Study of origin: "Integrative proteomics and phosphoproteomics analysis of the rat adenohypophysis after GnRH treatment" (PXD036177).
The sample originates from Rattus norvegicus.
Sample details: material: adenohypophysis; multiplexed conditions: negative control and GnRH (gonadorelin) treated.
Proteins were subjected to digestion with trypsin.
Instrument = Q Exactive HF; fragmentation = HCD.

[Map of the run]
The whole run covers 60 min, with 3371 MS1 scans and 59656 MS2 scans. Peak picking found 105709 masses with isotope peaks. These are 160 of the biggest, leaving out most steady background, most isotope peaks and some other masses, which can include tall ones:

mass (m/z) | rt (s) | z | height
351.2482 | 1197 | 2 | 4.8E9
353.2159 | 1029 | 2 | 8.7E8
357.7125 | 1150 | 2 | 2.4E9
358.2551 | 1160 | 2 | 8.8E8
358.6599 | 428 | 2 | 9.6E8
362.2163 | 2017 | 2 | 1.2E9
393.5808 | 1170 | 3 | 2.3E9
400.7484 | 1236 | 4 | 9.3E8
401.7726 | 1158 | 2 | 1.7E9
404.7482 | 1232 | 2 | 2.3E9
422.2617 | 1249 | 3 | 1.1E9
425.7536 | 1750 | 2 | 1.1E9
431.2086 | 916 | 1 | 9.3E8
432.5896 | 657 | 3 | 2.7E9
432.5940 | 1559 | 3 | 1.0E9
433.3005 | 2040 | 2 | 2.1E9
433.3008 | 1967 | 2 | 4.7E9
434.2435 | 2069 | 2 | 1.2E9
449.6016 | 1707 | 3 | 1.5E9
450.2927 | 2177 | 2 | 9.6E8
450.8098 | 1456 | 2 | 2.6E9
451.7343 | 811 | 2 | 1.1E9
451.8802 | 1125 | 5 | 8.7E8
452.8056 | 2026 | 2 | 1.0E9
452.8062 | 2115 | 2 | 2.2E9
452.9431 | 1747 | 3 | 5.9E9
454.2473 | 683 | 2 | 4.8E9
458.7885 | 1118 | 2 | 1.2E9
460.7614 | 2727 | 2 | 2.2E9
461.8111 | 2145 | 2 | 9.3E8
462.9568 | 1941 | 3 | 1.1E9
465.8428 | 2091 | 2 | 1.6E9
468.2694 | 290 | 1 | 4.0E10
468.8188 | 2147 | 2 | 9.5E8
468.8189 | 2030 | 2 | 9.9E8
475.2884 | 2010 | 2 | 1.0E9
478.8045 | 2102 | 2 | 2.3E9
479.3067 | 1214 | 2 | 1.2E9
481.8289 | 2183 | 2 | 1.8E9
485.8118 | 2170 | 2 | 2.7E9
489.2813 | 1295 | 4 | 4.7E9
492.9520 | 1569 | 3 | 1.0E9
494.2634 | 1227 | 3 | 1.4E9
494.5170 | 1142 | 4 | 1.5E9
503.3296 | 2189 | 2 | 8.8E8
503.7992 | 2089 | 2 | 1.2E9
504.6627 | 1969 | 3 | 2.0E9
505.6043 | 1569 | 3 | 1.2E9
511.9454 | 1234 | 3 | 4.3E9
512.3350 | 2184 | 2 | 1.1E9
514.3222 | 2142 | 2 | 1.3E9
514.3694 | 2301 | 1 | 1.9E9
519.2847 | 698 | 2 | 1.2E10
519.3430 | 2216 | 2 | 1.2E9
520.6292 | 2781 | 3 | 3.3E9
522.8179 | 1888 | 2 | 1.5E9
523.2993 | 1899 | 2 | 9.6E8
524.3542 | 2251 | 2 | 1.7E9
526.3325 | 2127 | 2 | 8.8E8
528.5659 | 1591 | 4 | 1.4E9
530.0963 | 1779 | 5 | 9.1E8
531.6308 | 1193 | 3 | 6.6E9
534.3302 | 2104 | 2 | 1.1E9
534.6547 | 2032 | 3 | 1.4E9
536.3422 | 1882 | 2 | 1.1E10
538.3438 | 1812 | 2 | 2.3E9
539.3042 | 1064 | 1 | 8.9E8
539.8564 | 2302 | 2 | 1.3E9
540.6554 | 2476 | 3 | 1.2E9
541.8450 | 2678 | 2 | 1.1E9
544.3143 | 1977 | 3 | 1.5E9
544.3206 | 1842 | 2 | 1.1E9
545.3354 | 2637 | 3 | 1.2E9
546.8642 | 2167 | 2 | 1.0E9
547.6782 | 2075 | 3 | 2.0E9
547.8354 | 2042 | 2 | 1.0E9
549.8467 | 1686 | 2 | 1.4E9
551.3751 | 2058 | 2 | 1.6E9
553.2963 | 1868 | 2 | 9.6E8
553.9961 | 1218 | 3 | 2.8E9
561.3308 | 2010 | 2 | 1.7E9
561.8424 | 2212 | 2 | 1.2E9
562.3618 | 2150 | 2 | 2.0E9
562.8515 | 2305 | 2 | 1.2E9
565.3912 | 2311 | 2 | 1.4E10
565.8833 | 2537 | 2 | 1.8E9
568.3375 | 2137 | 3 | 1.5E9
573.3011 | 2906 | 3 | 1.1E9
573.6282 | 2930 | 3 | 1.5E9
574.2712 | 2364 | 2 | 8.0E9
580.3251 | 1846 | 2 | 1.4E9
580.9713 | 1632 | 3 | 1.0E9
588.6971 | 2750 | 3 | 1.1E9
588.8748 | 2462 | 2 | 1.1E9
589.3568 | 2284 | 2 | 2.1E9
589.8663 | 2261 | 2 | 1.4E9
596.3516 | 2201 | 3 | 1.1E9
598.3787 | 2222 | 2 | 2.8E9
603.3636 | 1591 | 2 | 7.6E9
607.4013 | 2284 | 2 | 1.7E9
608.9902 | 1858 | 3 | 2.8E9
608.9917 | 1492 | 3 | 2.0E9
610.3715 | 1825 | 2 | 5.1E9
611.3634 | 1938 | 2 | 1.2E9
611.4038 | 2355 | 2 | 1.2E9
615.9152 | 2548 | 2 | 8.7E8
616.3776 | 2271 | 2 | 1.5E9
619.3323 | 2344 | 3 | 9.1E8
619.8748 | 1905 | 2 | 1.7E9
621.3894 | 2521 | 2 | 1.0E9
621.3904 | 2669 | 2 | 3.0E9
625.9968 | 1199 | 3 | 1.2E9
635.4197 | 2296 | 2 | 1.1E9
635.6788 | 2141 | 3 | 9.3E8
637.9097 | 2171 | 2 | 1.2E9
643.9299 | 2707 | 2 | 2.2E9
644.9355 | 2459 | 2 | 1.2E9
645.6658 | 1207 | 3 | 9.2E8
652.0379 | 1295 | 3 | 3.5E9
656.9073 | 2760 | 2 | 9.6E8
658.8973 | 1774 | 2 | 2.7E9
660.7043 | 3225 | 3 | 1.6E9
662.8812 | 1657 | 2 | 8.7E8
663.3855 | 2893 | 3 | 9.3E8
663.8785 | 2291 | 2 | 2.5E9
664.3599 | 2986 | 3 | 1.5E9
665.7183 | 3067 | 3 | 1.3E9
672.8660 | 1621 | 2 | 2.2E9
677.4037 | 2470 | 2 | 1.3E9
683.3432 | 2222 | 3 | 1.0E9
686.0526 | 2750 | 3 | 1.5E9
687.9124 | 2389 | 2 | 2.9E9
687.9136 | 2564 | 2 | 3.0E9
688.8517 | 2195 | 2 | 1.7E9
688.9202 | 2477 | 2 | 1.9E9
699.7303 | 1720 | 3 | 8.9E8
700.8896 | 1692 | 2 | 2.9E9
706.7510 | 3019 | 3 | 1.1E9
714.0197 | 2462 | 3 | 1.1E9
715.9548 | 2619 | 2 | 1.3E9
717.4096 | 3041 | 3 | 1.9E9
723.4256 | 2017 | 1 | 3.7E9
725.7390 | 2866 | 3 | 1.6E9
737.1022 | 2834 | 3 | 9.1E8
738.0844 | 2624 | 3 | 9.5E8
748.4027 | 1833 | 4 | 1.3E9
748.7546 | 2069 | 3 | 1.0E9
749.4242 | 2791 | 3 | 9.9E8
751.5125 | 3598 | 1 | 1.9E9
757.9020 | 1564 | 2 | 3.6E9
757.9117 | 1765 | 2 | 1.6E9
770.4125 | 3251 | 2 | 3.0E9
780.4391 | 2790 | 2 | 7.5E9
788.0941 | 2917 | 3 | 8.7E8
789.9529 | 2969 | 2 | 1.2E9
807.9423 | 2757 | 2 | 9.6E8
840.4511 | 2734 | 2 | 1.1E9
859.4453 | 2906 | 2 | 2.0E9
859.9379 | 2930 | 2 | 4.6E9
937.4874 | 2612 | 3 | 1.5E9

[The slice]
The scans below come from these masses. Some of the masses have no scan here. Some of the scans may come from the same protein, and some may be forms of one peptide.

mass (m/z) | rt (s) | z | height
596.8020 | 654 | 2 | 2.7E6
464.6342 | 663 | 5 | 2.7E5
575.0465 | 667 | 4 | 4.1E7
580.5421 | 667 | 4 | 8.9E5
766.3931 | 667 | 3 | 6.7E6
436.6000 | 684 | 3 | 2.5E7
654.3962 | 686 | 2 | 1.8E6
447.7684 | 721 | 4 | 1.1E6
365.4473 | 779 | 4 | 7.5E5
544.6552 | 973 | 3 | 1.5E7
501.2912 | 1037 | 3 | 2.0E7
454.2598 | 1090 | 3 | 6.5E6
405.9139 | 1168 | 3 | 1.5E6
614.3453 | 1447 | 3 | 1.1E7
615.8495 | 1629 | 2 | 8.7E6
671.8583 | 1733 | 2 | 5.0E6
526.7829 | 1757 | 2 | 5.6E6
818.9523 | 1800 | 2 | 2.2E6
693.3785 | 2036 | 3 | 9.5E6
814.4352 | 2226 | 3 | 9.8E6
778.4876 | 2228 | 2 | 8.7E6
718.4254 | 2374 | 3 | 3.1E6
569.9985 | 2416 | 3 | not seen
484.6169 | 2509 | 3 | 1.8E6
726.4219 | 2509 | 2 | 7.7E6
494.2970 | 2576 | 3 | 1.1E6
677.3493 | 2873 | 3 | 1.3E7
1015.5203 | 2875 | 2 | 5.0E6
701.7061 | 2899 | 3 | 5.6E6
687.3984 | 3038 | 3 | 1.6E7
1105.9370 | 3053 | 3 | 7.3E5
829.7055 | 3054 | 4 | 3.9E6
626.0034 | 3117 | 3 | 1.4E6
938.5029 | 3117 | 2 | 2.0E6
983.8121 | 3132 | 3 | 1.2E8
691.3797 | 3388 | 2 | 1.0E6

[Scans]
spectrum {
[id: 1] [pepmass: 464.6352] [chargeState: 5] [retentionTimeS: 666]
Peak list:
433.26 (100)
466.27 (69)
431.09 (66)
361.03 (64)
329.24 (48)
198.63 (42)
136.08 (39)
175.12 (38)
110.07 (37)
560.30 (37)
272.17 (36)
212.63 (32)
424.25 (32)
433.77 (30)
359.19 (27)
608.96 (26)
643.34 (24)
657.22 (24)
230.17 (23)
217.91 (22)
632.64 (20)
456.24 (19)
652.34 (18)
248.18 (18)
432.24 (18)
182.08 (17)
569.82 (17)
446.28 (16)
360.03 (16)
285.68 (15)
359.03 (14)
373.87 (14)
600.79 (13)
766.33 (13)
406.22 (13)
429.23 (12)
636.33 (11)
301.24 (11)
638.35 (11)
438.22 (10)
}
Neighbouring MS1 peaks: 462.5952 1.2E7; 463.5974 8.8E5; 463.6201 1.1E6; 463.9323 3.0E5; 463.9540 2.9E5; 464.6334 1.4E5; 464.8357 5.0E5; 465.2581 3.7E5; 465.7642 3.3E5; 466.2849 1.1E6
What each peak is:
Imm-H: 110.07
y(1)+: 175.12
b(2)++: 212.63
tag ion: 230.17
b(9)+++: 373.87
b(10)+++: 406.22
b(2)+: 424.25
b(9)++: 560.30
y(12)++: 600.79
y(18)+++: 608.96
y(19)+++: 632.64
b(11)-H2O++: 643.34
b(11)++: 652.34
Leading candidate: [TMT6plex]-GHAGGQRPEPSSPDGPAPPTR and a sodium ion in place of a proton (+21.982 Da), position not fixed by the fragments, 0.30; or something else, 0.70

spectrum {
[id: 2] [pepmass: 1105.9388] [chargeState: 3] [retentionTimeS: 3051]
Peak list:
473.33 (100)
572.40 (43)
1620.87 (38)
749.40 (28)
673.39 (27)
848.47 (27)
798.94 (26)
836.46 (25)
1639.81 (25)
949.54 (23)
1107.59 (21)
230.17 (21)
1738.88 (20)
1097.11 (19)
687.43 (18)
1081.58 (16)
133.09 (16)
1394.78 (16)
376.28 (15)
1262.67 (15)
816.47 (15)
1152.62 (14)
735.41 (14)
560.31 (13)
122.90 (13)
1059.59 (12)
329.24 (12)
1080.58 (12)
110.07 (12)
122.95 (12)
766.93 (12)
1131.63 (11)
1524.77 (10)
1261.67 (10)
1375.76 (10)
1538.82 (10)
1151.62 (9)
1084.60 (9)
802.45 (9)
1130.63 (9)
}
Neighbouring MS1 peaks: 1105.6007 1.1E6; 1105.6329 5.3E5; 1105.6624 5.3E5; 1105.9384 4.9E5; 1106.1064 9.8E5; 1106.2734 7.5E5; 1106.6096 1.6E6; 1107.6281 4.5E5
What each peak is:
Imm-H: 110.07
tag ion: 230.17
y(1)+: 376.28
b(13)++: 749.40
b(14)++: 798.94
b(15)++: 848.47
precursor-CH4SO+++: 1084.60
y(11)+: 1394.78
y(13)+: 1620.87
Leading candidate: [TMT6plex]-AALAGGTTM[Oxidation]IIDHVVPEPGSSLLTSFEK[TMT6plex], 0.60; or something else, 0.40
Likely interfering peptide: [TMT6plex]-VC[Carbamidomethyl]ALYIMAGTVDDVPK[TMT6plex]/2 at m/z 1105.61, with y(2)+ 473.33, b(3)+ 560.31, y(3)+ 572.40, b(4)+ 673.39, y(4)+ 687.43, y(5)+ 802.45, b(5)+ 836.46, b(6)+ 949.54, y(8)+ 1059.59, b(7)+ 1080.58, y(9)+ 1130.63, b(8)+ 1151.62, y(10)+ 1261.67

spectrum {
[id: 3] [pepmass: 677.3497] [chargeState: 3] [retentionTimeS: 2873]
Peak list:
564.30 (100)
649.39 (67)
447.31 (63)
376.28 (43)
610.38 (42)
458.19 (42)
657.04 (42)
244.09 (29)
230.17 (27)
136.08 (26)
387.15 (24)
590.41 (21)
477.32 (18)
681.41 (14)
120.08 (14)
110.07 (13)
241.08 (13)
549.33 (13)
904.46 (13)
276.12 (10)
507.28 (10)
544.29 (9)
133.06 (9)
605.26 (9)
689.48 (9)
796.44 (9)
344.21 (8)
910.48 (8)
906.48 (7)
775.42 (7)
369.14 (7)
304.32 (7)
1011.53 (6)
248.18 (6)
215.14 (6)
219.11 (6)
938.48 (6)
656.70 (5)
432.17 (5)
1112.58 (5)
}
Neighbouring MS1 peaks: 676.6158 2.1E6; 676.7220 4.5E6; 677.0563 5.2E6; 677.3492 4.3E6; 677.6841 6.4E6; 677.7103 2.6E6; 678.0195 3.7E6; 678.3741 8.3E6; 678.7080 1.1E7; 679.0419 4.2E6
What each peak is:
Imm-F: 120.08
Imm-Y: 136.08
internal-TL: 215.14
internal-AF: 219.11
tag ion: 230.17
b(2)-H2O+: 241.08
internal-DQ: 244.09
b(3)-H2O+: 369.14
y(1)+: 376.28
b(3)+: 387.15
internal-TTND: 432.17
y(2)+: 447.31
b(4)+: 458.19
b(5)+: 605.26
y(3)+: 610.38
y(4)+: 681.41
y(5)+: 796.44
y(6)+: 910.48
y(7)+: 1011.53
y(8)+: 1112.58
Leading candidate: [Acetyl]-TDQAFVTLTTNDAYAK[TMT6plex], 0.99

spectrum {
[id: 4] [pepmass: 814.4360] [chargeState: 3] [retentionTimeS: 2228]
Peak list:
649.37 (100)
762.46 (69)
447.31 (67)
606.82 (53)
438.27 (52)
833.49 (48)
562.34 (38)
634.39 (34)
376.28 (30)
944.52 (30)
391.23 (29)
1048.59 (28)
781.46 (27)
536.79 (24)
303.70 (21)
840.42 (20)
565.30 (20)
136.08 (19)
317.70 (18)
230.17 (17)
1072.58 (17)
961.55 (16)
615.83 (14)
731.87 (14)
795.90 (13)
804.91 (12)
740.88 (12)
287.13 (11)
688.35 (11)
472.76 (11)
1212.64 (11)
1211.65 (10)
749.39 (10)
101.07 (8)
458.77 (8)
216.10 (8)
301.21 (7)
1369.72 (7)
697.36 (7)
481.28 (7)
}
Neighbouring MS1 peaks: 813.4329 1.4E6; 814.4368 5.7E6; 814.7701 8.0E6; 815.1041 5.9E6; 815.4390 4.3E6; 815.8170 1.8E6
What each peak is:
Imm-Q: 101.07
Imm-Y: 136.08
internal-SQ: 216.10
tag ion: 230.17
internal-QGT: 287.13
b(1)+: 301.21
b(4)++: 317.70
y(1)+: 376.28
b(5)++: 391.23
b(2)+: 438.27
y(2)+: 447.31
b(6)++: 472.76
y(7)++: 481.28
b(7)++: 536.79
y(3)+: 562.34
b(8)++: 565.30
b(9)-H2O++: 606.82
b(9)++: 615.83
b(4)+: 634.39
y(4)+: 649.37
b(10)-H2O++: 688.35
b(10)++: 697.36
b(11)-H2O++: 731.87
b(11)++: 740.88
y(12)++: 749.39
y(5)+: 762.46
b(5)+: 781.46
b(12)-H2O++: 795.90
b(12)++: 804.91
y(6)+: 833.49
b(13)++: 840.42
b(6)+: 944.52
y(7)+: 961.55
y(8)+: 1048.59
b(7)+: 1072.58
y(9)+: 1211.65
b(9)-H2O+: 1212.64
y(11)+: 1369.72
Leading candidate: [TMT6plex]-AHPVFYQGTYSQALSDAK[TMT6plex], 0.99

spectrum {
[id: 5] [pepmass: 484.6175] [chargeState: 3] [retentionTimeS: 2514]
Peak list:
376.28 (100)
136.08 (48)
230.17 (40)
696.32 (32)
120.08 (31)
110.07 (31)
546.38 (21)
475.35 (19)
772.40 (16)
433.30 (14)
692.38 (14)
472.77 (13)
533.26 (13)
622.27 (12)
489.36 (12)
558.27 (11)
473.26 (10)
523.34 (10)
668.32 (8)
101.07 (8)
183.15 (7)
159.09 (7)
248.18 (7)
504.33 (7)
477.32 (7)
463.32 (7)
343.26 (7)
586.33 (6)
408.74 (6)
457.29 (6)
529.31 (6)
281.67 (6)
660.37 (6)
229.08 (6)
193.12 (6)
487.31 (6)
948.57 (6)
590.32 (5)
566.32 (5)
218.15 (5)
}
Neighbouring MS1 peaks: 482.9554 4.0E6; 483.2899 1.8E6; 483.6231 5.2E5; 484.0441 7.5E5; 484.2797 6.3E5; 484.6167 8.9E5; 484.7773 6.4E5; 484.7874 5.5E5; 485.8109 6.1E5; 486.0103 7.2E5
What each peak is:
Imm-Y: 136.08
tag ion: 230.17
y(1)+: 376.28
y(2)+: 475.35
b(3)+: 533.26
y(3)+: 546.38
b(4)+: 696.32
Leading candidate: [TMT6plex]-DMGYPLAVK[TMT6plex], 0.99

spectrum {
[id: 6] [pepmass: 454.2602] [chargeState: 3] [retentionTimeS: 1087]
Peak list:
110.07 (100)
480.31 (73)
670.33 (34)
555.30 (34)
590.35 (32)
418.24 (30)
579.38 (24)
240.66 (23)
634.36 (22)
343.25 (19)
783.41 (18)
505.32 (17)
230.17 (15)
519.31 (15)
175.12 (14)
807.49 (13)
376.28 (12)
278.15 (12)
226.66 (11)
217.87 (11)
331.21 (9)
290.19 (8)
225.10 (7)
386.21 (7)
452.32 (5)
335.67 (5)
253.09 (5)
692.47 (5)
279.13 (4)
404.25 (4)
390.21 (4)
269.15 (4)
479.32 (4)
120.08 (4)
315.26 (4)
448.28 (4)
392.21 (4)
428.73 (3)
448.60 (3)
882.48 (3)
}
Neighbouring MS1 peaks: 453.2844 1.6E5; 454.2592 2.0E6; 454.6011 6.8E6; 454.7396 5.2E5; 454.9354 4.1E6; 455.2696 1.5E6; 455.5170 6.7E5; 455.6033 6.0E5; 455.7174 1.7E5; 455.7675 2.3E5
What each peak is:
Imm-H: 110.07
Imm-F: 120.08
tag ion: 230.17
y(1)+: 376.28
y(4)++: 386.21
b(6)++: 428.73
b(2)+: 448.28
y(2)+: 505.32
b(3)+: 519.31
b(4)+: 590.35
y(3)+: 634.36
Leading candidate: [TMT6plex]-AFAAHEEK[TMT6plex], 0.99
Likely interfering peptide: [TMT6plex]-IHVIDHSGVR/3 at m/z 454.60, with y(1)+ 175.12, y(3)+ 331.21, y(4)+ 418.24, b(2)+ 480.31, y(5)+ 555.30, b(3)+ 579.38, y(6)+ 670.33, b(4)+ 692.47, y(7)+ 783.41, b(5)+ 807.49, y(8)+ 882.48

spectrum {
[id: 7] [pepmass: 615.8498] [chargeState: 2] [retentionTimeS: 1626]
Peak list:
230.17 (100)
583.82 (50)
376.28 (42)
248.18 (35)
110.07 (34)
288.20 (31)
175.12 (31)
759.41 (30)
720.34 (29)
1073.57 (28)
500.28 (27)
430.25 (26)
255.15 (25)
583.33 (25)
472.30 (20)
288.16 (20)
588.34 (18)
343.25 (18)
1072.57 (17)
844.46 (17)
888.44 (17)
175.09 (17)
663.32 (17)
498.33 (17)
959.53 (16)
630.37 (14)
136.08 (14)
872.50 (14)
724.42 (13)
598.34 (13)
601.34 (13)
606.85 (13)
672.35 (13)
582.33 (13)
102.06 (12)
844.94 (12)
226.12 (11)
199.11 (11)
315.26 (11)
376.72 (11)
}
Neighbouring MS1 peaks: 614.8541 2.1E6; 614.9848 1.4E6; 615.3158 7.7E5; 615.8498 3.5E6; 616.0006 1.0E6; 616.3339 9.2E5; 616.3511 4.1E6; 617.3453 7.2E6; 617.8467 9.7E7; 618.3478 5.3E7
What each peak is:
Imm-E: 102.06
y(1)+: 175.12
tag ion: 230.17
y(2)-NH3+: 255.15
a(1)+: 315.26
b(1)+: 343.25
y(4)+: 472.30
y(5)-H2O+: 583.33
y(5)+: 601.34
precursor-H2O++: 606.85
b(4)+: 630.37
b(5)+: 759.41
b(6)+: 872.50
y(8)+: 888.44
b(7)+: 959.53
Leading candidate: [TMT6plex]-LGTEEISPR, 0.99

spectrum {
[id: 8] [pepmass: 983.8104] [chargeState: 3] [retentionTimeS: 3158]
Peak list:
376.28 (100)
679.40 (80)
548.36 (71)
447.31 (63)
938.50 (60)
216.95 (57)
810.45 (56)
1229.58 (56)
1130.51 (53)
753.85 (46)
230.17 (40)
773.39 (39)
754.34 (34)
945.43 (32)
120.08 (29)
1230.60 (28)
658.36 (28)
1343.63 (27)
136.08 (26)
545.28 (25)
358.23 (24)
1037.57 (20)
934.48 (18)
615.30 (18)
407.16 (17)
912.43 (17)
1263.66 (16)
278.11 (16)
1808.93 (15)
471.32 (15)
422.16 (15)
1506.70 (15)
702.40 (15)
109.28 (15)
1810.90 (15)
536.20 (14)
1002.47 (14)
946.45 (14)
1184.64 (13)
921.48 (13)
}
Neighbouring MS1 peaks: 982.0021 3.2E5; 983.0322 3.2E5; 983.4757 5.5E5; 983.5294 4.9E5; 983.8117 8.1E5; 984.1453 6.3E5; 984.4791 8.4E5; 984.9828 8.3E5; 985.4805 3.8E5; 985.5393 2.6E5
What each peak is: nothing assigned
Leading candidate: no reliable match

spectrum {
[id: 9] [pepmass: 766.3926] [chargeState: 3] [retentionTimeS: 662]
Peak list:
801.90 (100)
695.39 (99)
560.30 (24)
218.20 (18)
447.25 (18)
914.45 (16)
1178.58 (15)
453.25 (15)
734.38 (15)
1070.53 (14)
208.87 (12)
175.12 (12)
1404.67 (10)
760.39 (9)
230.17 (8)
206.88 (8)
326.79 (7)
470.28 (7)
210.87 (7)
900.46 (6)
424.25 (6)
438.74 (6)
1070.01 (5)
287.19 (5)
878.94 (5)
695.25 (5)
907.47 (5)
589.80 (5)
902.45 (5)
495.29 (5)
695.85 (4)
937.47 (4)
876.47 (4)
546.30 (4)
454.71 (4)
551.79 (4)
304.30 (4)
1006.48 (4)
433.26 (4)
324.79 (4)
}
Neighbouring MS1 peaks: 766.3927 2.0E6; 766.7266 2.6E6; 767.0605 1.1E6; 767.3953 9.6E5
What each peak is:
y(1)+: 175.12
tag ion: 230.17
b(1)+: 287.19
b(2)+: 424.25
b(7)-NH3++: 438.74
b(7)++: 447.25
y(4)-NH3+: 453.25
y(4)+: 470.28
b(3)+: 495.29
b(9)-NH3++: 551.79
b(9)++: 560.30
y(12)++: 589.80
y(7)+: 695.39
b(12)++: 695.85
precursor-H2O+++: 760.39
b(14)++: 801.90
b(7)-NH3+: 876.47
b(16)++: 878.94
y(9)+: 907.47
b(17)++: 914.45
y(19)++: 937.47
y(12)+: 1178.58
y(14)+: 1404.67
Leading candidate: [TMT6plex]-GHAGGQRPEPSSPDGPAPPTR, 0.99

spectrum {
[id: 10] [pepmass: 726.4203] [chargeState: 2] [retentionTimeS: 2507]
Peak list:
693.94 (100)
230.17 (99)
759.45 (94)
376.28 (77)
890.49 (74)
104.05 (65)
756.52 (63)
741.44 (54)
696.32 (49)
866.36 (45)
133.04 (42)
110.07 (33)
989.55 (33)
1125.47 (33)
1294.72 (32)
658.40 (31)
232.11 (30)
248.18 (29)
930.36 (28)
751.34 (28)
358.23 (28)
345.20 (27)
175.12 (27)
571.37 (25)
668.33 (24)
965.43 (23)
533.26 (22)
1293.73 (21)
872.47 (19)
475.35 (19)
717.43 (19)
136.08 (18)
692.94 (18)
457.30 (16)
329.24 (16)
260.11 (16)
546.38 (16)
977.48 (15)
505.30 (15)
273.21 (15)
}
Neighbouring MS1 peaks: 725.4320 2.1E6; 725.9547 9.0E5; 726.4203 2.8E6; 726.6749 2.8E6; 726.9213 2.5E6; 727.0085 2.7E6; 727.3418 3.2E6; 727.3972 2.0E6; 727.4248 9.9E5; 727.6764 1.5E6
The same neutral mass as scan 5, in a different charge state and at about the same time. The peaks in common include scan 5's b(3)+, b(4)+, y(1)+, y(2)+ and y(3)+.
What each peak is:
Imm-M: 104.05
Imm-Y: 136.08
tag ion: 230.17
b(1)+: 345.20
y(1)+: 376.28
y(2)+: 475.35
b(3)+: 533.26
y(3)+: 546.38
a(4)+: 668.33
b(4)+: 696.32
precursor-H2O++: 717.43
y(5)+: 756.52
Leading candidate: [TMT6plex]-DMGYPLAVK[TMT6plex], 0.99
Likely interfering peptide: [TMT6plex]-VLESTMVC[Carbamidomethyl]VDNSEYM[Oxidation]R/3 at m/z 726.68, with y(1)+ 175.12, b(3)+ 571.37, b(4)+ 658.40, b(5)+ 759.45, b(6)+ 890.49, y(7)+ 930.36, b(7)+ 989.55

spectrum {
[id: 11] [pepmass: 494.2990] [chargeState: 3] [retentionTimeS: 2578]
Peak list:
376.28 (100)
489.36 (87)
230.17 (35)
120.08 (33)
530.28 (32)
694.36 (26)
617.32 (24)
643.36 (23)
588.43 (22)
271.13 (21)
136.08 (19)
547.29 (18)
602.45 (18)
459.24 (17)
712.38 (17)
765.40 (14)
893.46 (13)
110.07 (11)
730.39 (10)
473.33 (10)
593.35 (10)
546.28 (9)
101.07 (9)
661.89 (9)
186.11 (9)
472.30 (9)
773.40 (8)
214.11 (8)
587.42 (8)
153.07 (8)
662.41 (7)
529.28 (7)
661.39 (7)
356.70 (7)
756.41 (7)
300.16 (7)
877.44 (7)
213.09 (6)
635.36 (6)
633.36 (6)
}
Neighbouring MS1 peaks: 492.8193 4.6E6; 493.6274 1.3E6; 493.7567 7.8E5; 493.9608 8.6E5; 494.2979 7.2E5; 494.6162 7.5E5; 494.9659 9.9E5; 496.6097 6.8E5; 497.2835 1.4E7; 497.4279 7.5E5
What each peak is:
Imm-Q: 101.07
Imm-F: 120.08
tag ion: 230.17
y(1)+: 376.28
y(2)+: 489.36
b(3)-H2O+: 529.28
b(3)+: 547.29
y(3)+: 588.43
b(4)+: 694.36
b(5)+: 765.40
b(6)+: 893.46
Leading candidate: [TMT6plex]-DTTFAQVLK[TMT6plex], 0.99

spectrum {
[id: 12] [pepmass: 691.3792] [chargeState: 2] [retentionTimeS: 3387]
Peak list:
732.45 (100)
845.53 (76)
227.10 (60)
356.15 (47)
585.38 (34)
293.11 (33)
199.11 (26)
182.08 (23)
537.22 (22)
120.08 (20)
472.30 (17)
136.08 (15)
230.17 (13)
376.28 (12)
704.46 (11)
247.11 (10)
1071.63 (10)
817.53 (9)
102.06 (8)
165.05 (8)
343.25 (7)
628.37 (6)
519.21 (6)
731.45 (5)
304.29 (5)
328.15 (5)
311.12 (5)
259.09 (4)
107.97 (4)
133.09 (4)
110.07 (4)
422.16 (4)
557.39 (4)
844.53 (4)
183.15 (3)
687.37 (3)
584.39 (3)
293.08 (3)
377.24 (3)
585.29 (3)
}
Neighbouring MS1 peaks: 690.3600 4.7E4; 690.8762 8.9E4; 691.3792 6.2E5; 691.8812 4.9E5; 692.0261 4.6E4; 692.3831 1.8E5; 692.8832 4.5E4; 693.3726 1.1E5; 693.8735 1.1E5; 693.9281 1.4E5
What each peak is:
Imm-E: 102.06
Imm-F: 120.08
Imm-Y: 136.08
y(1)+: 182.08
internal-PE-CO: 199.11
internal-PE: 227.10
tag ion: 230.17
internal-EE: 259.09
y(2)-H2O+: 293.11
y(2)+: 311.12
b(1)+: 343.25
internal-PEE: 356.15
y(3)-H2O+: 422.16
b(2)+: 472.30
y(4)-H2O+: 519.21
y(4)+: 537.22
a(3)+: 557.39
b(3)+: 585.38
a(4)+: 704.46
b(4)+: 732.45
b(5)+: 845.53
b(7)+: 1071.63
Leading candidate: [TMT6plex]-LELFLPEEY, 0.99

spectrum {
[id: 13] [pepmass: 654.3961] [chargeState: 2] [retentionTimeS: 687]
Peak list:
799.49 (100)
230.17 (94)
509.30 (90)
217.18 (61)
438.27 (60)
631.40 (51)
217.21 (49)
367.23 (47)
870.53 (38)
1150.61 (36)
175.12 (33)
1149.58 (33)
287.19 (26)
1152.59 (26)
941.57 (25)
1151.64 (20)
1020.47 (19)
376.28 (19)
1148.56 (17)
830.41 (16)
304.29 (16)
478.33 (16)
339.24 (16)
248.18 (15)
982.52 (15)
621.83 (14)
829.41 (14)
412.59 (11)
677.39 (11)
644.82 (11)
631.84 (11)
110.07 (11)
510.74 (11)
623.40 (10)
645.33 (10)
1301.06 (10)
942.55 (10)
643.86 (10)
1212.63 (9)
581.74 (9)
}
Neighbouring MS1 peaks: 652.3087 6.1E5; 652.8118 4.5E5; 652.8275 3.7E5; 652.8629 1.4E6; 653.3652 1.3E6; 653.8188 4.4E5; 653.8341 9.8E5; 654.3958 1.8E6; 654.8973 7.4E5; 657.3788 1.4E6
What each peak is:
Imm-H: 110.07
tag ion: 230.17
a(1)+: 339.24
b(1)+: 367.23
y(1)+: 376.28
b(2)+: 438.27
b(3)+: 509.30
y(4)+: 631.40
b(5)+: 677.39
y(6)+: 799.49
y(7)+: 870.53
y(8)+: 941.57
Leading candidate: [TMT6plex]-HAAPAPSAK[TMT6plex], 0.99

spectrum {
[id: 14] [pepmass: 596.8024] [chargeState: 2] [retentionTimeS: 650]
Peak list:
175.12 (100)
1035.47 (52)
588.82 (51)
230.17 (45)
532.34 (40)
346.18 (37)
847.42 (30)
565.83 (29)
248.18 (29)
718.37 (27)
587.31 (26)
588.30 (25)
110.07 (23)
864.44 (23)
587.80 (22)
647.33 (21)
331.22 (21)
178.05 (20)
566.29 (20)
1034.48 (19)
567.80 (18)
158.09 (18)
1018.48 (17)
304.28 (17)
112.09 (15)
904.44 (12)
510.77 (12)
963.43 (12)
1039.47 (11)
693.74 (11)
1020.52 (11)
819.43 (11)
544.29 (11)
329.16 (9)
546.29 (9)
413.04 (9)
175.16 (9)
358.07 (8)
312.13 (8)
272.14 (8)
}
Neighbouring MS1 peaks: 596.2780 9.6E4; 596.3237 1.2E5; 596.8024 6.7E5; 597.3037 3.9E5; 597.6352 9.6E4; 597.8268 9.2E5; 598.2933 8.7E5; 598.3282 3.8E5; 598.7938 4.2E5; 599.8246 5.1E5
What each peak is:
Imm-R-NH3: 112.09
y(1)-NH3+: 158.09
y(1)+: 175.12
tag ion: 230.17
y(3)-NH3+: 329.16
y(3)+: 346.18
b(4)+: 546.29
b(5)+: 647.33
b(6)+: 718.37
a(7)+: 819.43
b(7)+: 847.42
b(8)+: 904.44
b(9)+: 1018.48
Leading candidate: [TMT6plex]-GGMATAEGNR, 0.99

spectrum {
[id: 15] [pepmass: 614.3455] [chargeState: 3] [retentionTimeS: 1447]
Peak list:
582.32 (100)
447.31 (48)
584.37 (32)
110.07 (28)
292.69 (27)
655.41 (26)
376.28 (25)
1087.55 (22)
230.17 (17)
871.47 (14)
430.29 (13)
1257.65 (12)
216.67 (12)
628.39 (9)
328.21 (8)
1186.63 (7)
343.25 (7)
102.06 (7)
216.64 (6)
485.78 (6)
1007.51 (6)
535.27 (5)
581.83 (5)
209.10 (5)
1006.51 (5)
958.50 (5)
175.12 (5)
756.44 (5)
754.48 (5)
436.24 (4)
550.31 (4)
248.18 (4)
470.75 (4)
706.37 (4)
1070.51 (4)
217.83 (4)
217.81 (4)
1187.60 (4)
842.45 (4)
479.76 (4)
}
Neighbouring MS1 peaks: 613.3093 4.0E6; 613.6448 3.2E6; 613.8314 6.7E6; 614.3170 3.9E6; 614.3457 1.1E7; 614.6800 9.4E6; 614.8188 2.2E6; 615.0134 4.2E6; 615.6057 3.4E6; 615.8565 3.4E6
What each peak is:
Imm-E: 102.06
Imm-H: 110.07
internal-AH: 209.10
tag ion: 230.17
y(3)++: 292.69
y(4)++: 328.21
b(1)+: 343.25
y(1)+: 376.28
b(2)+: 430.29
y(2)+: 447.31
y(7)++: 485.78
y(3)+: 584.37
b(4)+: 628.39
y(4)+: 655.41
y(11)++: 706.37
y(5)+: 754.48
b(5)+: 756.44
b(6)+: 871.47
b(7)+: 958.50
b(8)-NH3+: 1070.51
b(8)+: 1087.55
b(9)+: 1186.63
b(10)+: 1257.65
Leading candidate: [TMT6plex]-LSPTQDSEVAHAK[TMT6plex], 0.99

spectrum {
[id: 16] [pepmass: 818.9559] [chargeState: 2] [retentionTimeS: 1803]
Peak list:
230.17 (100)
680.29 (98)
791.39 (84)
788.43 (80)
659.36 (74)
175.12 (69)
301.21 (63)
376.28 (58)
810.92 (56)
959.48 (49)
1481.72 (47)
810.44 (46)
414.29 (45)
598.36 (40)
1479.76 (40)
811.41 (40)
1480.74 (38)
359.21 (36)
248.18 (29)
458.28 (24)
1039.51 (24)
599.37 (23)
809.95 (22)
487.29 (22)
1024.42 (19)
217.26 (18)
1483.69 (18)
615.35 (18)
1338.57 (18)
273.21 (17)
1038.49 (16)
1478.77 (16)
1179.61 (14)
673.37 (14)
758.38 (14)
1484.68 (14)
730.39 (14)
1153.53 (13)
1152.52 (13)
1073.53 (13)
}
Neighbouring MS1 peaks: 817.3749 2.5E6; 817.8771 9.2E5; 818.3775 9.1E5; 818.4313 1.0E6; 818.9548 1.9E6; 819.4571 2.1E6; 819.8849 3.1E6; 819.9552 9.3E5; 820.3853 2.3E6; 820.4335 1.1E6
What each peak is:
tag ion: 230.17
b(1)+: 359.21
y(1)+: 376.28
b(2)+: 458.28
b(4)+: 673.37
precursor-H2O++: 809.95
precursor-NH3++: 810.44
y(8)+: 1179.61
Leading candidate: [TMT6plex]-EVTNC[Carbamidomethyl]ESLVK[TMT6plex], 0.90

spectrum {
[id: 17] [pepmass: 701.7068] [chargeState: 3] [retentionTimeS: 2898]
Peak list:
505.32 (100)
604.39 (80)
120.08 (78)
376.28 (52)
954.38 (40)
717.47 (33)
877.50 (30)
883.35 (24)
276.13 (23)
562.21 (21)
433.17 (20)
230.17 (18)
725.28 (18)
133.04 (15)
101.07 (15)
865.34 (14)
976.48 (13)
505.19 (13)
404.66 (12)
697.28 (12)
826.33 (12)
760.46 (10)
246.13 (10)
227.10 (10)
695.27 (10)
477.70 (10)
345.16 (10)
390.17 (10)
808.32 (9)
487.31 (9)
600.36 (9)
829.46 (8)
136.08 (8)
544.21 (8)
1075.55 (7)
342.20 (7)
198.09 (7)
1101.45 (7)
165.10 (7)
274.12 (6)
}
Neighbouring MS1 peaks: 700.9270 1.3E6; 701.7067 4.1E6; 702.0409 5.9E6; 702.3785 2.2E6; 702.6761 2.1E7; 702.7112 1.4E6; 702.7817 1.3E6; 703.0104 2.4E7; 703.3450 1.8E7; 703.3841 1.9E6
What each peak is:
Imm-Q: 101.07
tag ion: 230.17
b(3)+: 600.36
b(5)+: 829.46
y(8)+: 976.48
y(9)+: 1075.55
Leading candidate: [TMT6plex]-LQ[Deamidated]QTQAQVDEVVDIMR, 0.25; or [TMT6plex]-LQQ[Deamidated]TQAQVDEVVDIMR, 0.20; or something else, 0.55

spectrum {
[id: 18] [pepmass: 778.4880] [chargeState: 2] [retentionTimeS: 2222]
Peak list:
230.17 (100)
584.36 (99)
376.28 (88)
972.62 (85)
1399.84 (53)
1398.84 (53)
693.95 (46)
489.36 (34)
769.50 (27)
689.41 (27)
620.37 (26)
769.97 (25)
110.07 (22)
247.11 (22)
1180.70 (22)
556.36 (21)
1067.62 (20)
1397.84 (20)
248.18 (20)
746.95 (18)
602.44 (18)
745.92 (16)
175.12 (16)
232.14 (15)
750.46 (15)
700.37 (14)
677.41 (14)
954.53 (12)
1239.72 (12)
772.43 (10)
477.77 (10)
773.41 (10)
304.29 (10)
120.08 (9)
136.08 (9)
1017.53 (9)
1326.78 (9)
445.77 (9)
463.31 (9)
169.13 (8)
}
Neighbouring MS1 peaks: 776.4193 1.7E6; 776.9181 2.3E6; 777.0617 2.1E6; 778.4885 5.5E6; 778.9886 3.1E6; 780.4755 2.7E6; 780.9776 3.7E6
What each peak is: nothing assigned
Leading candidate: no peptide assigned

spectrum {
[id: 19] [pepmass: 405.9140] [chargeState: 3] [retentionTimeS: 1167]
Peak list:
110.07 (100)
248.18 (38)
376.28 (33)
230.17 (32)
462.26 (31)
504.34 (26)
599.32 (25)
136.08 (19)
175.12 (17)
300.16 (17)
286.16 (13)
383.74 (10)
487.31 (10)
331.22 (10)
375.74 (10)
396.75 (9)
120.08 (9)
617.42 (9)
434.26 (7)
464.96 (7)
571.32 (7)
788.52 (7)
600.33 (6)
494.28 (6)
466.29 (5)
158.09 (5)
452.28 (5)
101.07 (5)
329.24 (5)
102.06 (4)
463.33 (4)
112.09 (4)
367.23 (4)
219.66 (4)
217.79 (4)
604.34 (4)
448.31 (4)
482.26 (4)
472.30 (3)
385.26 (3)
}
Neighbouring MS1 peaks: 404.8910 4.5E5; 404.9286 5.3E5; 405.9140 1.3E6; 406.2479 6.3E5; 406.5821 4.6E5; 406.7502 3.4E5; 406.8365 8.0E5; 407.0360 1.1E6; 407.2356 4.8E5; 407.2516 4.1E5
What each peak is:
Imm-Q: 101.07
Imm-E: 102.06
Imm-R-NH3: 112.09
tag ion: 230.17
b(5)++: 300.16
y(1)+: 376.28
y(2)-NH3+: 487.31
y(2)+: 504.34
a(5)+: 571.32
b(5)+: 599.32
y(3)+: 617.42
Leading candidate: [Acetyl]-ERASLIQK[TMT6plex], 0.90

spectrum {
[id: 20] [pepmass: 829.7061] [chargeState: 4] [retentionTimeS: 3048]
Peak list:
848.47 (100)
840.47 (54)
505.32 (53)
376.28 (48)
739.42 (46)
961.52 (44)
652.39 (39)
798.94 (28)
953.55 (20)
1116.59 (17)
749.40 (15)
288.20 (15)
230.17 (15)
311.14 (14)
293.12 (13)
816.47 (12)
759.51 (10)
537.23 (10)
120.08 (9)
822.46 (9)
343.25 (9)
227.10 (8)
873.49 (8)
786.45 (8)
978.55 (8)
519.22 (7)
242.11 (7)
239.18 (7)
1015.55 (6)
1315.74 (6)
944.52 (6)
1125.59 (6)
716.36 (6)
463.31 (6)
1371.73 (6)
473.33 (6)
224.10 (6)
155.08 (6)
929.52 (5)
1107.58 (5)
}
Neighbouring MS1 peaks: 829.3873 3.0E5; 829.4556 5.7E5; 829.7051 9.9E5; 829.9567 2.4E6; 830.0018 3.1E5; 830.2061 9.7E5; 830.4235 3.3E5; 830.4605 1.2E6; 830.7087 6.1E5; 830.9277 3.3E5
What each peak is:
Imm-F: 120.08
internal-PG: 155.08
internal-PGS-H2O: 224.10
internal-PE: 227.10
tag ion: 230.17
internal-PGS: 242.11
y(1)+: 376.28
y(2)+: 505.32
y(3)+: 652.39
y(4)+: 739.42
b(13)++: 749.40
b(14)++: 798.94
y(5)-H2O+: 822.46
y(5)+: 840.47
b(15)++: 848.47
y(6)+: 953.55
b(17)++: 961.52
b(21)-H2O++: 1116.59
b(21)++: 1125.59
y(24)-H2O++: 1371.73
Leading candidate: [TMT6plex]-AALAGGTTM[Oxidation]IIDHVVPEPGSSLLTSFEK[TMT6plex], 0.90

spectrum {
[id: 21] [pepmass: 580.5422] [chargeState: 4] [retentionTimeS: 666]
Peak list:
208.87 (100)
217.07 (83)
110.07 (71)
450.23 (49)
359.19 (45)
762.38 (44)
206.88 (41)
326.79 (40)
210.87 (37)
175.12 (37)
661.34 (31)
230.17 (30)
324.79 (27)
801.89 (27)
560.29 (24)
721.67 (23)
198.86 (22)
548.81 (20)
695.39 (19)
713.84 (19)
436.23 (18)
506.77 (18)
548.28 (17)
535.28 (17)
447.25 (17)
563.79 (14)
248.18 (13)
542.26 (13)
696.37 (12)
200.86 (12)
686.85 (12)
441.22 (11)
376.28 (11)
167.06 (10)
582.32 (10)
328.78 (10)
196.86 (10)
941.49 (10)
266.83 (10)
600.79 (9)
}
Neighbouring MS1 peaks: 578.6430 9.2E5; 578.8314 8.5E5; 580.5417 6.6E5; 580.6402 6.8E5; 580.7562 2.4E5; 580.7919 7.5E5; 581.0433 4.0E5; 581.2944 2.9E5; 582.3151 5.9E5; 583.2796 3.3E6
What each peak is:
Imm-H: 110.07
y(1)+: 175.12
tag ion: 230.17
b(7)++: 447.25
b(14)+++: 542.26
b(9)++: 560.29
b(12)-H2O++: 686.85
y(7)+: 695.39
y(14)++: 713.84
Leading candidate: [TMT6plex]-GHAGGQRPEPSSPDGPAPPTR plus a sodium ion in place of a proton (+21.982 Da), site not determined, 0.35; or something else, 0.65

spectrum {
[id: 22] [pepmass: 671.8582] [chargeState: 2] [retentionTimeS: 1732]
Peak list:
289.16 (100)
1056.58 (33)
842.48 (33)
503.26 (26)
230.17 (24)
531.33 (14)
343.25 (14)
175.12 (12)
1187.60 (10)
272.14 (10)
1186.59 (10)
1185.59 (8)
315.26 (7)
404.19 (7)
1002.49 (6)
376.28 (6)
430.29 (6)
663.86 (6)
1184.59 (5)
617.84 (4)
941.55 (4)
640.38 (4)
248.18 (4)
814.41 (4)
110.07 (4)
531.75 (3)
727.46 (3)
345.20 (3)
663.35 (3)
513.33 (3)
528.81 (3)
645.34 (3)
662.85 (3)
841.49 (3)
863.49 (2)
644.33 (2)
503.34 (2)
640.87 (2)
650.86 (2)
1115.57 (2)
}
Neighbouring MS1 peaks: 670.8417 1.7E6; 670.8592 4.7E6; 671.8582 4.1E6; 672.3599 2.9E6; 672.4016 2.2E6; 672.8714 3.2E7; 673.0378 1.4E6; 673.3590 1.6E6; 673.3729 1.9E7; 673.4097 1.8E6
What each peak is:
tag ion: 230.17
b(1)+: 345.20
y(1)+: 376.28
precursor-H2O++: 662.85
precursor-NH3++: 663.35
Leading candidate: [TMT6plex]-DMNETFK[TMT6plex], 0.90

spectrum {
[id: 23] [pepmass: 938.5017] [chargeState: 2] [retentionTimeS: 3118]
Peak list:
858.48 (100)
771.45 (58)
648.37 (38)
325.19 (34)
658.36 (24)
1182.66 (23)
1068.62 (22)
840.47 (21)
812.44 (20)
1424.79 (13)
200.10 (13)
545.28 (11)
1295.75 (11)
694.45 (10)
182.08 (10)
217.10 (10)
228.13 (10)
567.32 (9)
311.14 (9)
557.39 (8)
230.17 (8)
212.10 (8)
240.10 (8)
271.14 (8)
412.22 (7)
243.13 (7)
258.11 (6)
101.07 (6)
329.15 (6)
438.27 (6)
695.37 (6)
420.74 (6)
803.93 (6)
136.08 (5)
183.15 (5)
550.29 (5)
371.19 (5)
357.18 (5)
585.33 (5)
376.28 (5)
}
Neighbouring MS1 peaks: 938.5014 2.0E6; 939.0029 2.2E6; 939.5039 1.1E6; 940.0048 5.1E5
What each peak is:
Imm-Q: 101.07
Imm-Y: 136.08
y(1)+: 182.08
internal-QA: 200.10
internal-LN: 228.13
tag ion: 230.17
internal-EQ-H2O: 240.10
internal-EL: 243.13
internal-EQ: 258.11
internal-QAA: 271.14
internal-EQA-H2O: 311.14
internal-PLN: 325.19
internal-EQA: 329.15
internal-NLE: 357.18
internal-LEQ: 371.19
internal-SPLN: 412.22
internal-PLNL: 438.27
b(3)+: 545.28
internal-PLNLE: 567.32
b(4)+: 658.36
b(5)+: 771.45
b(6)-H2O+: 840.47
b(6)+: 858.48
b(8)+: 1068.62
b(9)+: 1182.66
b(10)+: 1295.75
b(11)+: 1424.79
Leading candidate: [TMT6plex]-GEELLSPLNLEQAAY, 0.99

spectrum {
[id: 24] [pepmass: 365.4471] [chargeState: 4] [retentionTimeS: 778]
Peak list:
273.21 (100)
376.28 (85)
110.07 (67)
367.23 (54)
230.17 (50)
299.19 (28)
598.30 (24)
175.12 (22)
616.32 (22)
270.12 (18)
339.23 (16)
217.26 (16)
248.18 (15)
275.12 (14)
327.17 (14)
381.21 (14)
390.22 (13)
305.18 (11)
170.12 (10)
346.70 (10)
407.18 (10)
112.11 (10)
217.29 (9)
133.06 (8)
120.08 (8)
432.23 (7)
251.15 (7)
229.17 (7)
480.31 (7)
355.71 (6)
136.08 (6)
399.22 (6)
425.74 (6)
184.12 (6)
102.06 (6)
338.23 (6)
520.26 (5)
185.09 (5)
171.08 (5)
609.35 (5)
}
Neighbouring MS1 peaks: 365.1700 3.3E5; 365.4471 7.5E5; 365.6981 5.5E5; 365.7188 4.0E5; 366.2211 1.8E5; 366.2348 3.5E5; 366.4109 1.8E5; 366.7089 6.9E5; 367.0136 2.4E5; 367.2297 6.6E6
What each peak is:
Imm-E: 102.06
Imm-H: 110.07
y(1)+: 133.06
b(1)++: 184.12
tag ion: 230.17
y(2)+: 270.12
b(3)++: 305.18
a(1)+: 339.23
b(4)-H2O++: 346.70
b(4)++: 355.71
b(1)+: 367.23
b(5)-H2O++: 390.22
b(5)++: 399.22
y(3)+: 407.18
b(6)-H2O++: 425.74
b(2)+: 480.31
y(4)+: 520.26
b(3)+: 609.35
Leading candidate: [TMT6plex]-HIETSAALHHN, 0.99

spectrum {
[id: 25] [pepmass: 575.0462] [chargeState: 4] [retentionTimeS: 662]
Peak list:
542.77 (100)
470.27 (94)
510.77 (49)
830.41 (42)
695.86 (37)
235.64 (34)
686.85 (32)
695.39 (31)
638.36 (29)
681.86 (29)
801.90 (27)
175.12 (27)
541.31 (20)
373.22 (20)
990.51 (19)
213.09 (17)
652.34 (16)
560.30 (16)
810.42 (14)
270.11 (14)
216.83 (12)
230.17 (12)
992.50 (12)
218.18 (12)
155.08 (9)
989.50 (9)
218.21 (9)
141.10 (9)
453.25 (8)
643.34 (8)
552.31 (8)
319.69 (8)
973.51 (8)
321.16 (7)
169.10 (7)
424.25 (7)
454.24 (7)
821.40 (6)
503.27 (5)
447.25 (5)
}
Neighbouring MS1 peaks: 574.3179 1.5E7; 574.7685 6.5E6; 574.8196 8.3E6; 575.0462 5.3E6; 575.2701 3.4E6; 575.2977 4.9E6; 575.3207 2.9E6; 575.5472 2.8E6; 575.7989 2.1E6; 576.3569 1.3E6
Same neutral mass as scan 9, in a different charge state and at about the same time. The peaks in common include that scan's b(2)+, b(7)++, b(9)++, b(12)++, b(14)++, y(1)+, y(4)+ and y(7)+.
What each peak is:
internal-PA-CO: 141.10
internal-GP: 155.08
internal-PA: 169.10
y(1)+: 175.12
internal-PD: 213.09
tag ion: 230.17
y(4)++: 235.64
internal-PDG: 270.11
y(6)++: 319.69
y(3)+: 373.22
b(2)+: 424.25
b(7)++: 447.25
y(4)-NH3+: 453.25
y(9)++: 454.24
y(4)+: 470.27
y(5)+: 541.31
b(4)+: 552.31
b(9)++: 560.30
y(6)+: 638.36
b(11)-H2O++: 643.34
b(11)++: 652.34
b(12)-H2O++: 686.85
y(7)+: 695.39
b(12)++: 695.86
b(14)++: 801.90
y(8)+: 810.42
b(15)-H2O++: 821.40
b(15)++: 830.41
b(8)-NH3+: 973.51
Leading candidate: [TMT6plex]-GHAGGQRPEPSSPDGPAPPTR, 0.99

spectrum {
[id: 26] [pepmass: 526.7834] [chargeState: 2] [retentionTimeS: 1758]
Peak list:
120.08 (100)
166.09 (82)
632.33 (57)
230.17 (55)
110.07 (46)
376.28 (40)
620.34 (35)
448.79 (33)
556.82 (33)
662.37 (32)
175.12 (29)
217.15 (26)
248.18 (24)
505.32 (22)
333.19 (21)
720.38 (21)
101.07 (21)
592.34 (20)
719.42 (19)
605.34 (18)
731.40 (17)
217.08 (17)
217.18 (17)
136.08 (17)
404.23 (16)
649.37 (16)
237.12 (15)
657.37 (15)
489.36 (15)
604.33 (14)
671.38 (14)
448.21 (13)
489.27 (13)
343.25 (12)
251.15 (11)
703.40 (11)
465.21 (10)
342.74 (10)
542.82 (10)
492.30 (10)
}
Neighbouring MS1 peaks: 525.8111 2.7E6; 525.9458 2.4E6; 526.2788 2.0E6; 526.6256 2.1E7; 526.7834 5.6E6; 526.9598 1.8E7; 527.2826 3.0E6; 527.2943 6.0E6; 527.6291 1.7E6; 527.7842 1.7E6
What each peak is:
Imm-F: 120.08
y(1)+: 175.12
tag ion: 230.17
y(3)+: 333.19
b(1)+: 343.25
y(4)+: 448.21
b(3)+: 605.34
b(4)+: 720.38
Leading candidate: [TMT6plex]-LFDDASR, 0.85; or something else, 0.15

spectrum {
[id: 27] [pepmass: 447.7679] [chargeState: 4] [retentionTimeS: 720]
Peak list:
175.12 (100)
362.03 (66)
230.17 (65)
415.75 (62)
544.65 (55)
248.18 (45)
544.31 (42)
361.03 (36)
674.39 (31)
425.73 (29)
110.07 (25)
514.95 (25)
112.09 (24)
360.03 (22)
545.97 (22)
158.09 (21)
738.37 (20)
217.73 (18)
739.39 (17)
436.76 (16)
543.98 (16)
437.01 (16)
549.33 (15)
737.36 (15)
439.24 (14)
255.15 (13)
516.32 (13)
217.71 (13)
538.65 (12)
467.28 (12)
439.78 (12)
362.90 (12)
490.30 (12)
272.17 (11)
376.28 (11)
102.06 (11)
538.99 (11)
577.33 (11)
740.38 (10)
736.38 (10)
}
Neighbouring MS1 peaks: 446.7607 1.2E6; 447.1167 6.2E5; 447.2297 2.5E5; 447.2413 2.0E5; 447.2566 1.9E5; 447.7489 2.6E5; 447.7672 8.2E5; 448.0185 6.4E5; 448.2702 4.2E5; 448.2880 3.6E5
What each peak is:
Imm-E: 102.06
Imm-R-NH3: 112.09
y(1)-NH3+: 158.09
y(1)+: 175.12
tag ion: 230.17
b(8)+++: 467.28
y(4)+: 490.30
y(7)++: 516.32
b(10)+++: 538.65
b(5)-NH3++: 549.33
y(5)+: 577.33
y(6)+: 674.39
b(4)-NH3+: 740.38
Leading candidate: [TMT6plex]-RNQEK[TMT6plex]PSTLTR, 0.99

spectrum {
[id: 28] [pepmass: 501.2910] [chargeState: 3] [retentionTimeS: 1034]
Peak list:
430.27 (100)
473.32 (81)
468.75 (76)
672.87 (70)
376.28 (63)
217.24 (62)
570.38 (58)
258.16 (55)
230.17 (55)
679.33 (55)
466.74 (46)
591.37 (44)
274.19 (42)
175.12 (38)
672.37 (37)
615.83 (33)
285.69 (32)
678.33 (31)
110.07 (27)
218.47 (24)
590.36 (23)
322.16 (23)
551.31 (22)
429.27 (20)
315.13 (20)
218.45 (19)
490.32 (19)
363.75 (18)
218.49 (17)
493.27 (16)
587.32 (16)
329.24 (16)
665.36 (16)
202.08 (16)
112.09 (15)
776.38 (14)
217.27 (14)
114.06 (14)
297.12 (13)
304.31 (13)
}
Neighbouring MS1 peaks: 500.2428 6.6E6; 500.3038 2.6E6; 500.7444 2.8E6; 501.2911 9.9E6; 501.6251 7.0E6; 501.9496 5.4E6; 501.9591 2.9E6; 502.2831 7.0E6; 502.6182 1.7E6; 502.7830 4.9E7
What each peak is:
Imm-R-NH3: 112.09
tag ion: 230.17
y(3)++: 285.69
b(1)+: 329.24
y(4)++: 363.75
y(1)+: 376.28
b(6)++: 466.74
y(3)+: 570.38
y(8)++: 587.32
b(5)+: 776.38
Leading candidate: [TMT6plex]-VC[Carbamidomethyl]ASERPPK[TMT6plex], 0.95

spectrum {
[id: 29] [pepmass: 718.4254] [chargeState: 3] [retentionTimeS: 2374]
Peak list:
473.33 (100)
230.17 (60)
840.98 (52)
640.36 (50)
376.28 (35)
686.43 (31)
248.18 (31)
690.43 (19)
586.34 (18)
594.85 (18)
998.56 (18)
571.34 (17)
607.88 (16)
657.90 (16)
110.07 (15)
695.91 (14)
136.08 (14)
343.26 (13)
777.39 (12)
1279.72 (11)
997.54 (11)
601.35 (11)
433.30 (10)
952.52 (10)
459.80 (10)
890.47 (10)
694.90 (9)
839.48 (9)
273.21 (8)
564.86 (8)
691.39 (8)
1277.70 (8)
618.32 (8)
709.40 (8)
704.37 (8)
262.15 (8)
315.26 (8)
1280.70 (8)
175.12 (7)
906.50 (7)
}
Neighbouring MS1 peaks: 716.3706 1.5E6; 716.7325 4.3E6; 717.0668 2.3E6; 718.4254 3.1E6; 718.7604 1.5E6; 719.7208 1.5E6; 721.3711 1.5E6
What each peak is:
tag ion: 230.17
a(1)+: 315.26
b(1)+: 343.26
y(1)+: 376.28
b(4)++: 459.80
y(2)+: 473.33
b(6)++: 564.86
b(8)++: 657.90
y(6)+: 839.48
b(12)++: 840.98
Leading candidate: [TMT6plex]-LSMK[TMT6plex]PLGEGPPDPK[TMT6plex], 0.90

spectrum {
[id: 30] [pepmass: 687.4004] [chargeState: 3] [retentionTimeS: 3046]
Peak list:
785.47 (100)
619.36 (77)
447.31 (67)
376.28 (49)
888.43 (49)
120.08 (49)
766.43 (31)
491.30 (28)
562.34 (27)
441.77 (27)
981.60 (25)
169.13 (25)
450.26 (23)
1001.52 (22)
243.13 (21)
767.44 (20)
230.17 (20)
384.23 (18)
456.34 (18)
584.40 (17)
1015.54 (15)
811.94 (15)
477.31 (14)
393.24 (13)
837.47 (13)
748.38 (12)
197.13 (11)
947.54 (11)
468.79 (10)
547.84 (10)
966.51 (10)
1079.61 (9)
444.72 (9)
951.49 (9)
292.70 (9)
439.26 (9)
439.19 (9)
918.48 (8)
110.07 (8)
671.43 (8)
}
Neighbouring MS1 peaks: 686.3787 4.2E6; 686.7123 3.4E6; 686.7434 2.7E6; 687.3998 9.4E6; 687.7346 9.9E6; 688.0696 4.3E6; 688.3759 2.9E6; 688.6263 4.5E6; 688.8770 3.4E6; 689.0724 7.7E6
What each peak is:
Imm-F: 120.08
internal-PV-CO: 169.13
internal-PV: 197.13
tag ion: 230.17
internal-LE: 243.13
y(1)+: 376.28
internal-PVLE: 439.26
y(2)+: 447.31
b(2)+: 456.34
y(3)+: 562.34
b(3)+: 584.40
y(4)+: 619.36
b(4)+: 671.43
y(5)+: 766.43
b(5)+: 785.47
y(6)+: 837.47
y(7)+: 966.51
b(7)+: 981.60
Leading candidate: [TMT6plex]-LLQSNPVLEAFGN[Deamidated]AK[TMT6plex], 0.99

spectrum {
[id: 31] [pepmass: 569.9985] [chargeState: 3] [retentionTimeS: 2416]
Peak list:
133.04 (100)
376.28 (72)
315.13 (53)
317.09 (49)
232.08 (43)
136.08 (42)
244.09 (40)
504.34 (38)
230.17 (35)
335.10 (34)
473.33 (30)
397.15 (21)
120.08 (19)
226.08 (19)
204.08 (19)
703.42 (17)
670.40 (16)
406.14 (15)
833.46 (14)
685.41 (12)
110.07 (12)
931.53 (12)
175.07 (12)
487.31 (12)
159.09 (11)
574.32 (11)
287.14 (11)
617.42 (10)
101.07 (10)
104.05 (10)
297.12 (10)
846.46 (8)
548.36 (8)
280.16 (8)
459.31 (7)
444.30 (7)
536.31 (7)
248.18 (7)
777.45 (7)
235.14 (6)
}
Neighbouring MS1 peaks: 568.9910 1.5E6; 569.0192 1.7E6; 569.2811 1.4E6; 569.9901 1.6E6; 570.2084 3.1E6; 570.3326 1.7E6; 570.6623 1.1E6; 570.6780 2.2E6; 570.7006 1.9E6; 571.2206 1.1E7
What each peak is:
Imm-Q: 101.07
Imm-C(cam): 133.04
tag ion: 230.17
y(1)+: 376.28
y(2)-NH3+: 487.31
y(2)+: 504.34
y(3)+: 617.42
b(5)-H2O+: 685.41
b(5)+: 703.42
y(4)+: 777.45
b(7)+: 931.53
Leading candidate: [TMT6plex]-VVSTSLDC[Carbamidomethyl]LQK[TMT6plex], 0.99

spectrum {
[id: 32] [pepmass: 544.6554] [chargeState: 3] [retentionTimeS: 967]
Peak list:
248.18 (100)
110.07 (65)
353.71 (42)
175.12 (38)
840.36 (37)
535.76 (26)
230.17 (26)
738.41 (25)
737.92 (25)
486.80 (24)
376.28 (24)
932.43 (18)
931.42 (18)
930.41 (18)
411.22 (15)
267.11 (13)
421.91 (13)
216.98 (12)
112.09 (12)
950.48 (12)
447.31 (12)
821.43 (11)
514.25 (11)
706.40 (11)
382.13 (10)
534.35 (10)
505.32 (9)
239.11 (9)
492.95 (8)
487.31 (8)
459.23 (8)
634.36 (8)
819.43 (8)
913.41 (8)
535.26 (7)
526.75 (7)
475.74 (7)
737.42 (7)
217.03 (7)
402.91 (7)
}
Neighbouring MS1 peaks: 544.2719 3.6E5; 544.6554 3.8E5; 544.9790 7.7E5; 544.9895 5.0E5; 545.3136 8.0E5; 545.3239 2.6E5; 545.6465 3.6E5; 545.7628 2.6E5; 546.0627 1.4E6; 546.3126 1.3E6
What each peak is:
Imm-R-NH3: 112.09
y(1)+: 175.12
tag ion: 230.17
Leading candidate: [TMT6plex]-NQEK[TMT6plex]PSTLTR, 0.60; or something else, 0.40

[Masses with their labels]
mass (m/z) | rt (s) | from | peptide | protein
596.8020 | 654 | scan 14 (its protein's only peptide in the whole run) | [TMT6plex]-GGMATAEGNR | Smg8 (rests on one peptide)
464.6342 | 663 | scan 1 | [TMT6plex]-GHAGGQRPEPSSPDGPAPPTR + a sodium ion in place of a proton (+21.982 Da) (site open) (only a guess) | Rem2, if the peptide is right
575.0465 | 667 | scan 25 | [TMT6plex]-GHAGGQRPEPSSPDGPAPPTR | Rem2
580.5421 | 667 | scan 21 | [TMT6plex]-GHAGGQRPEPSSPDGPAPPTR + a sodium ion in place of a proton (+21.982 Da) (site open) (only a guess) | Rem2, if the peptide is right
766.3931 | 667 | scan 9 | [TMT6plex]-GHAGGQRPEPSSPDGPAPPTR | Rem2
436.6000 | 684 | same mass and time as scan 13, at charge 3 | [TMT6plex]-HAAPAPSAK[TMT6plex] | Crmp1
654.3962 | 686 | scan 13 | [TMT6plex]-HAAPAPSAK[TMT6plex] | Crmp1
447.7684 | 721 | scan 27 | [TMT6plex]-RNQEK[TMT6plex]PSTLTR | Cers6
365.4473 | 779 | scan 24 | [TMT6plex]-HIETSAALHHN | Rem2
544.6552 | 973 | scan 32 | [TMT6plex]-NQEK[TMT6plex]PSTLTR (uncertain) | Cers6, if the peptide is right
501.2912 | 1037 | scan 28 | [TMT6plex]-VC[Carbamidomethyl]ASERPPK[TMT6plex] | Usp13
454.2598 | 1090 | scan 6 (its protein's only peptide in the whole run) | [TMT6plex]-AFAAHEEK[TMT6plex] | Nrbp2 (rests on one peptide)
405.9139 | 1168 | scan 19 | [Acetyl]-ERASLIQK[TMT6plex] | a variant or close relative of Ywhaq
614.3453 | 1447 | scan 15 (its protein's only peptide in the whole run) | [TMT6plex]-LSPTQDSEVAHAK[TMT6plex] | Ccdc86 (rests on one peptide)
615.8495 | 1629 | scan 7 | [TMT6plex]-LGTEEISPR | Myo1c
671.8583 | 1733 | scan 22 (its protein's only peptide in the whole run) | [TMT6plex]-DMNETFK[TMT6plex] | Cables1 (rests on one peptide)
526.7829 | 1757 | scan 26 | [TMT6plex]-LFDDASR | Setdb1
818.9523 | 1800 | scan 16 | [TMT6plex]-EVTNC[Carbamidomethyl]ESLVK[TMT6plex] | Setdb1
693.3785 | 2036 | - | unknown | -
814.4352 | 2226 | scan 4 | [TMT6plex]-AHPVFYQGTYSQALSDAK[TMT6plex] | Faf2
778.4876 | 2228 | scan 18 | unknown | -
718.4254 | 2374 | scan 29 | [TMT6plex]-LSMK[TMT6plex]PLGEGPPDPK[TMT6plex] | Arfgef2
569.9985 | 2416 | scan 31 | [TMT6plex]-VVSTSLDC[Carbamidomethyl]LQK[TMT6plex] | Arfgef2
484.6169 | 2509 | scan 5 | [TMT6plex]-DMGYPLAVK[TMT6plex] | Usp13
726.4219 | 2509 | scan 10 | [TMT6plex]-DMGYPLAVK[TMT6plex] | Usp13
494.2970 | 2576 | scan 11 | [TMT6plex]-DTTFAQVLK[TMT6plex] | Cnot9
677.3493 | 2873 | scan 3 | [Acetyl]-TDQAFVTLTTNDAYAK[TMT6plex] | Gyg1
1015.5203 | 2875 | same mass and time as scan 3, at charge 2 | [Acetyl]-TDQAFVTLTTNDAYAK[TMT6plex] | Gyg1
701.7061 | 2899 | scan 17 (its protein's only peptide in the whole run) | [TMT6plex]-LQ[Deamidated]QTQAQVDEVVDIMR (only a guess) | Vamp2, if the peptide is right (rests on one peptide)
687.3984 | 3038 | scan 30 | [TMT6plex]-LLQSNPVLEAFGN[Deamidated]AK[TMT6plex] | Myo1c (or a close relative)
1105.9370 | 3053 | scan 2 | [TMT6plex]-AALAGGTTM[Oxidation]IIDHVVPEPGSSLLTSFEK[TMT6plex] (uncertain) | Crmp1, if the peptide is right
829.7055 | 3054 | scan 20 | [TMT6plex]-AALAGGTTM[Oxidation]IIDHVVPEPGSSLLTSFEK[TMT6plex] | Crmp1
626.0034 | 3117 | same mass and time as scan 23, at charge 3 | [TMT6plex]-GEELLSPLNLEQAAY | Myo1c
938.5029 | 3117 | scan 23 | [TMT6plex]-GEELLSPLNLEQAAY | Myo1c
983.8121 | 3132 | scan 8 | unknown | -
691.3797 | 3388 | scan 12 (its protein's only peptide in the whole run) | [TMT6plex]-LELFLPEEY | Ube2n (rests on one peptide)

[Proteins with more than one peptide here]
- Scans 5, 10 and 28: 2 peptides of Ubiquitin carboxyl-terminal hydrolase (Usp13, D3ZDI9). These scans cover residues 249-257 and 837-845 of its 858 residues.
- Scans 7, 23 and 30: 3 peptides of Unconventional myosin-Ic (Myo1c, Q63355). These scans cover residues 155-169, 343-357 and 882-890 of its 1044 residues. 1 of the peptides could also come from a close relative.
- Scans 9, 24 and 25: 2 peptides of GTP-binding protein REM 2 (Rem2, Q9WTY2). These scans cover residues 256-266 and 285-305 of its 341 residues. Scans 1 and 21 may belong here too.
- Scans 13 and 20: 2 peptides of Dihydropyrimidinase-related protein 1 (Crmp1, Q62950). These scans cover residues 95-122 and 512-520 of its 572 residues. Scan 2 may belong here too.
- Scans 16 and 26: 2 peptides of Histone-lysine N-methyltransferase SETDB1 (Setdb1, D4A081). These scans cover residues 101-117 of its 1322 residues.
- Scans 29 and 31: 2 peptides of Brefeldin A-inhibited guanine nucleotide-exchange protein 2 (Arfgef2, Q7TSU1). These scans cover residues 83-93 and 391-404 of its 1791 residues.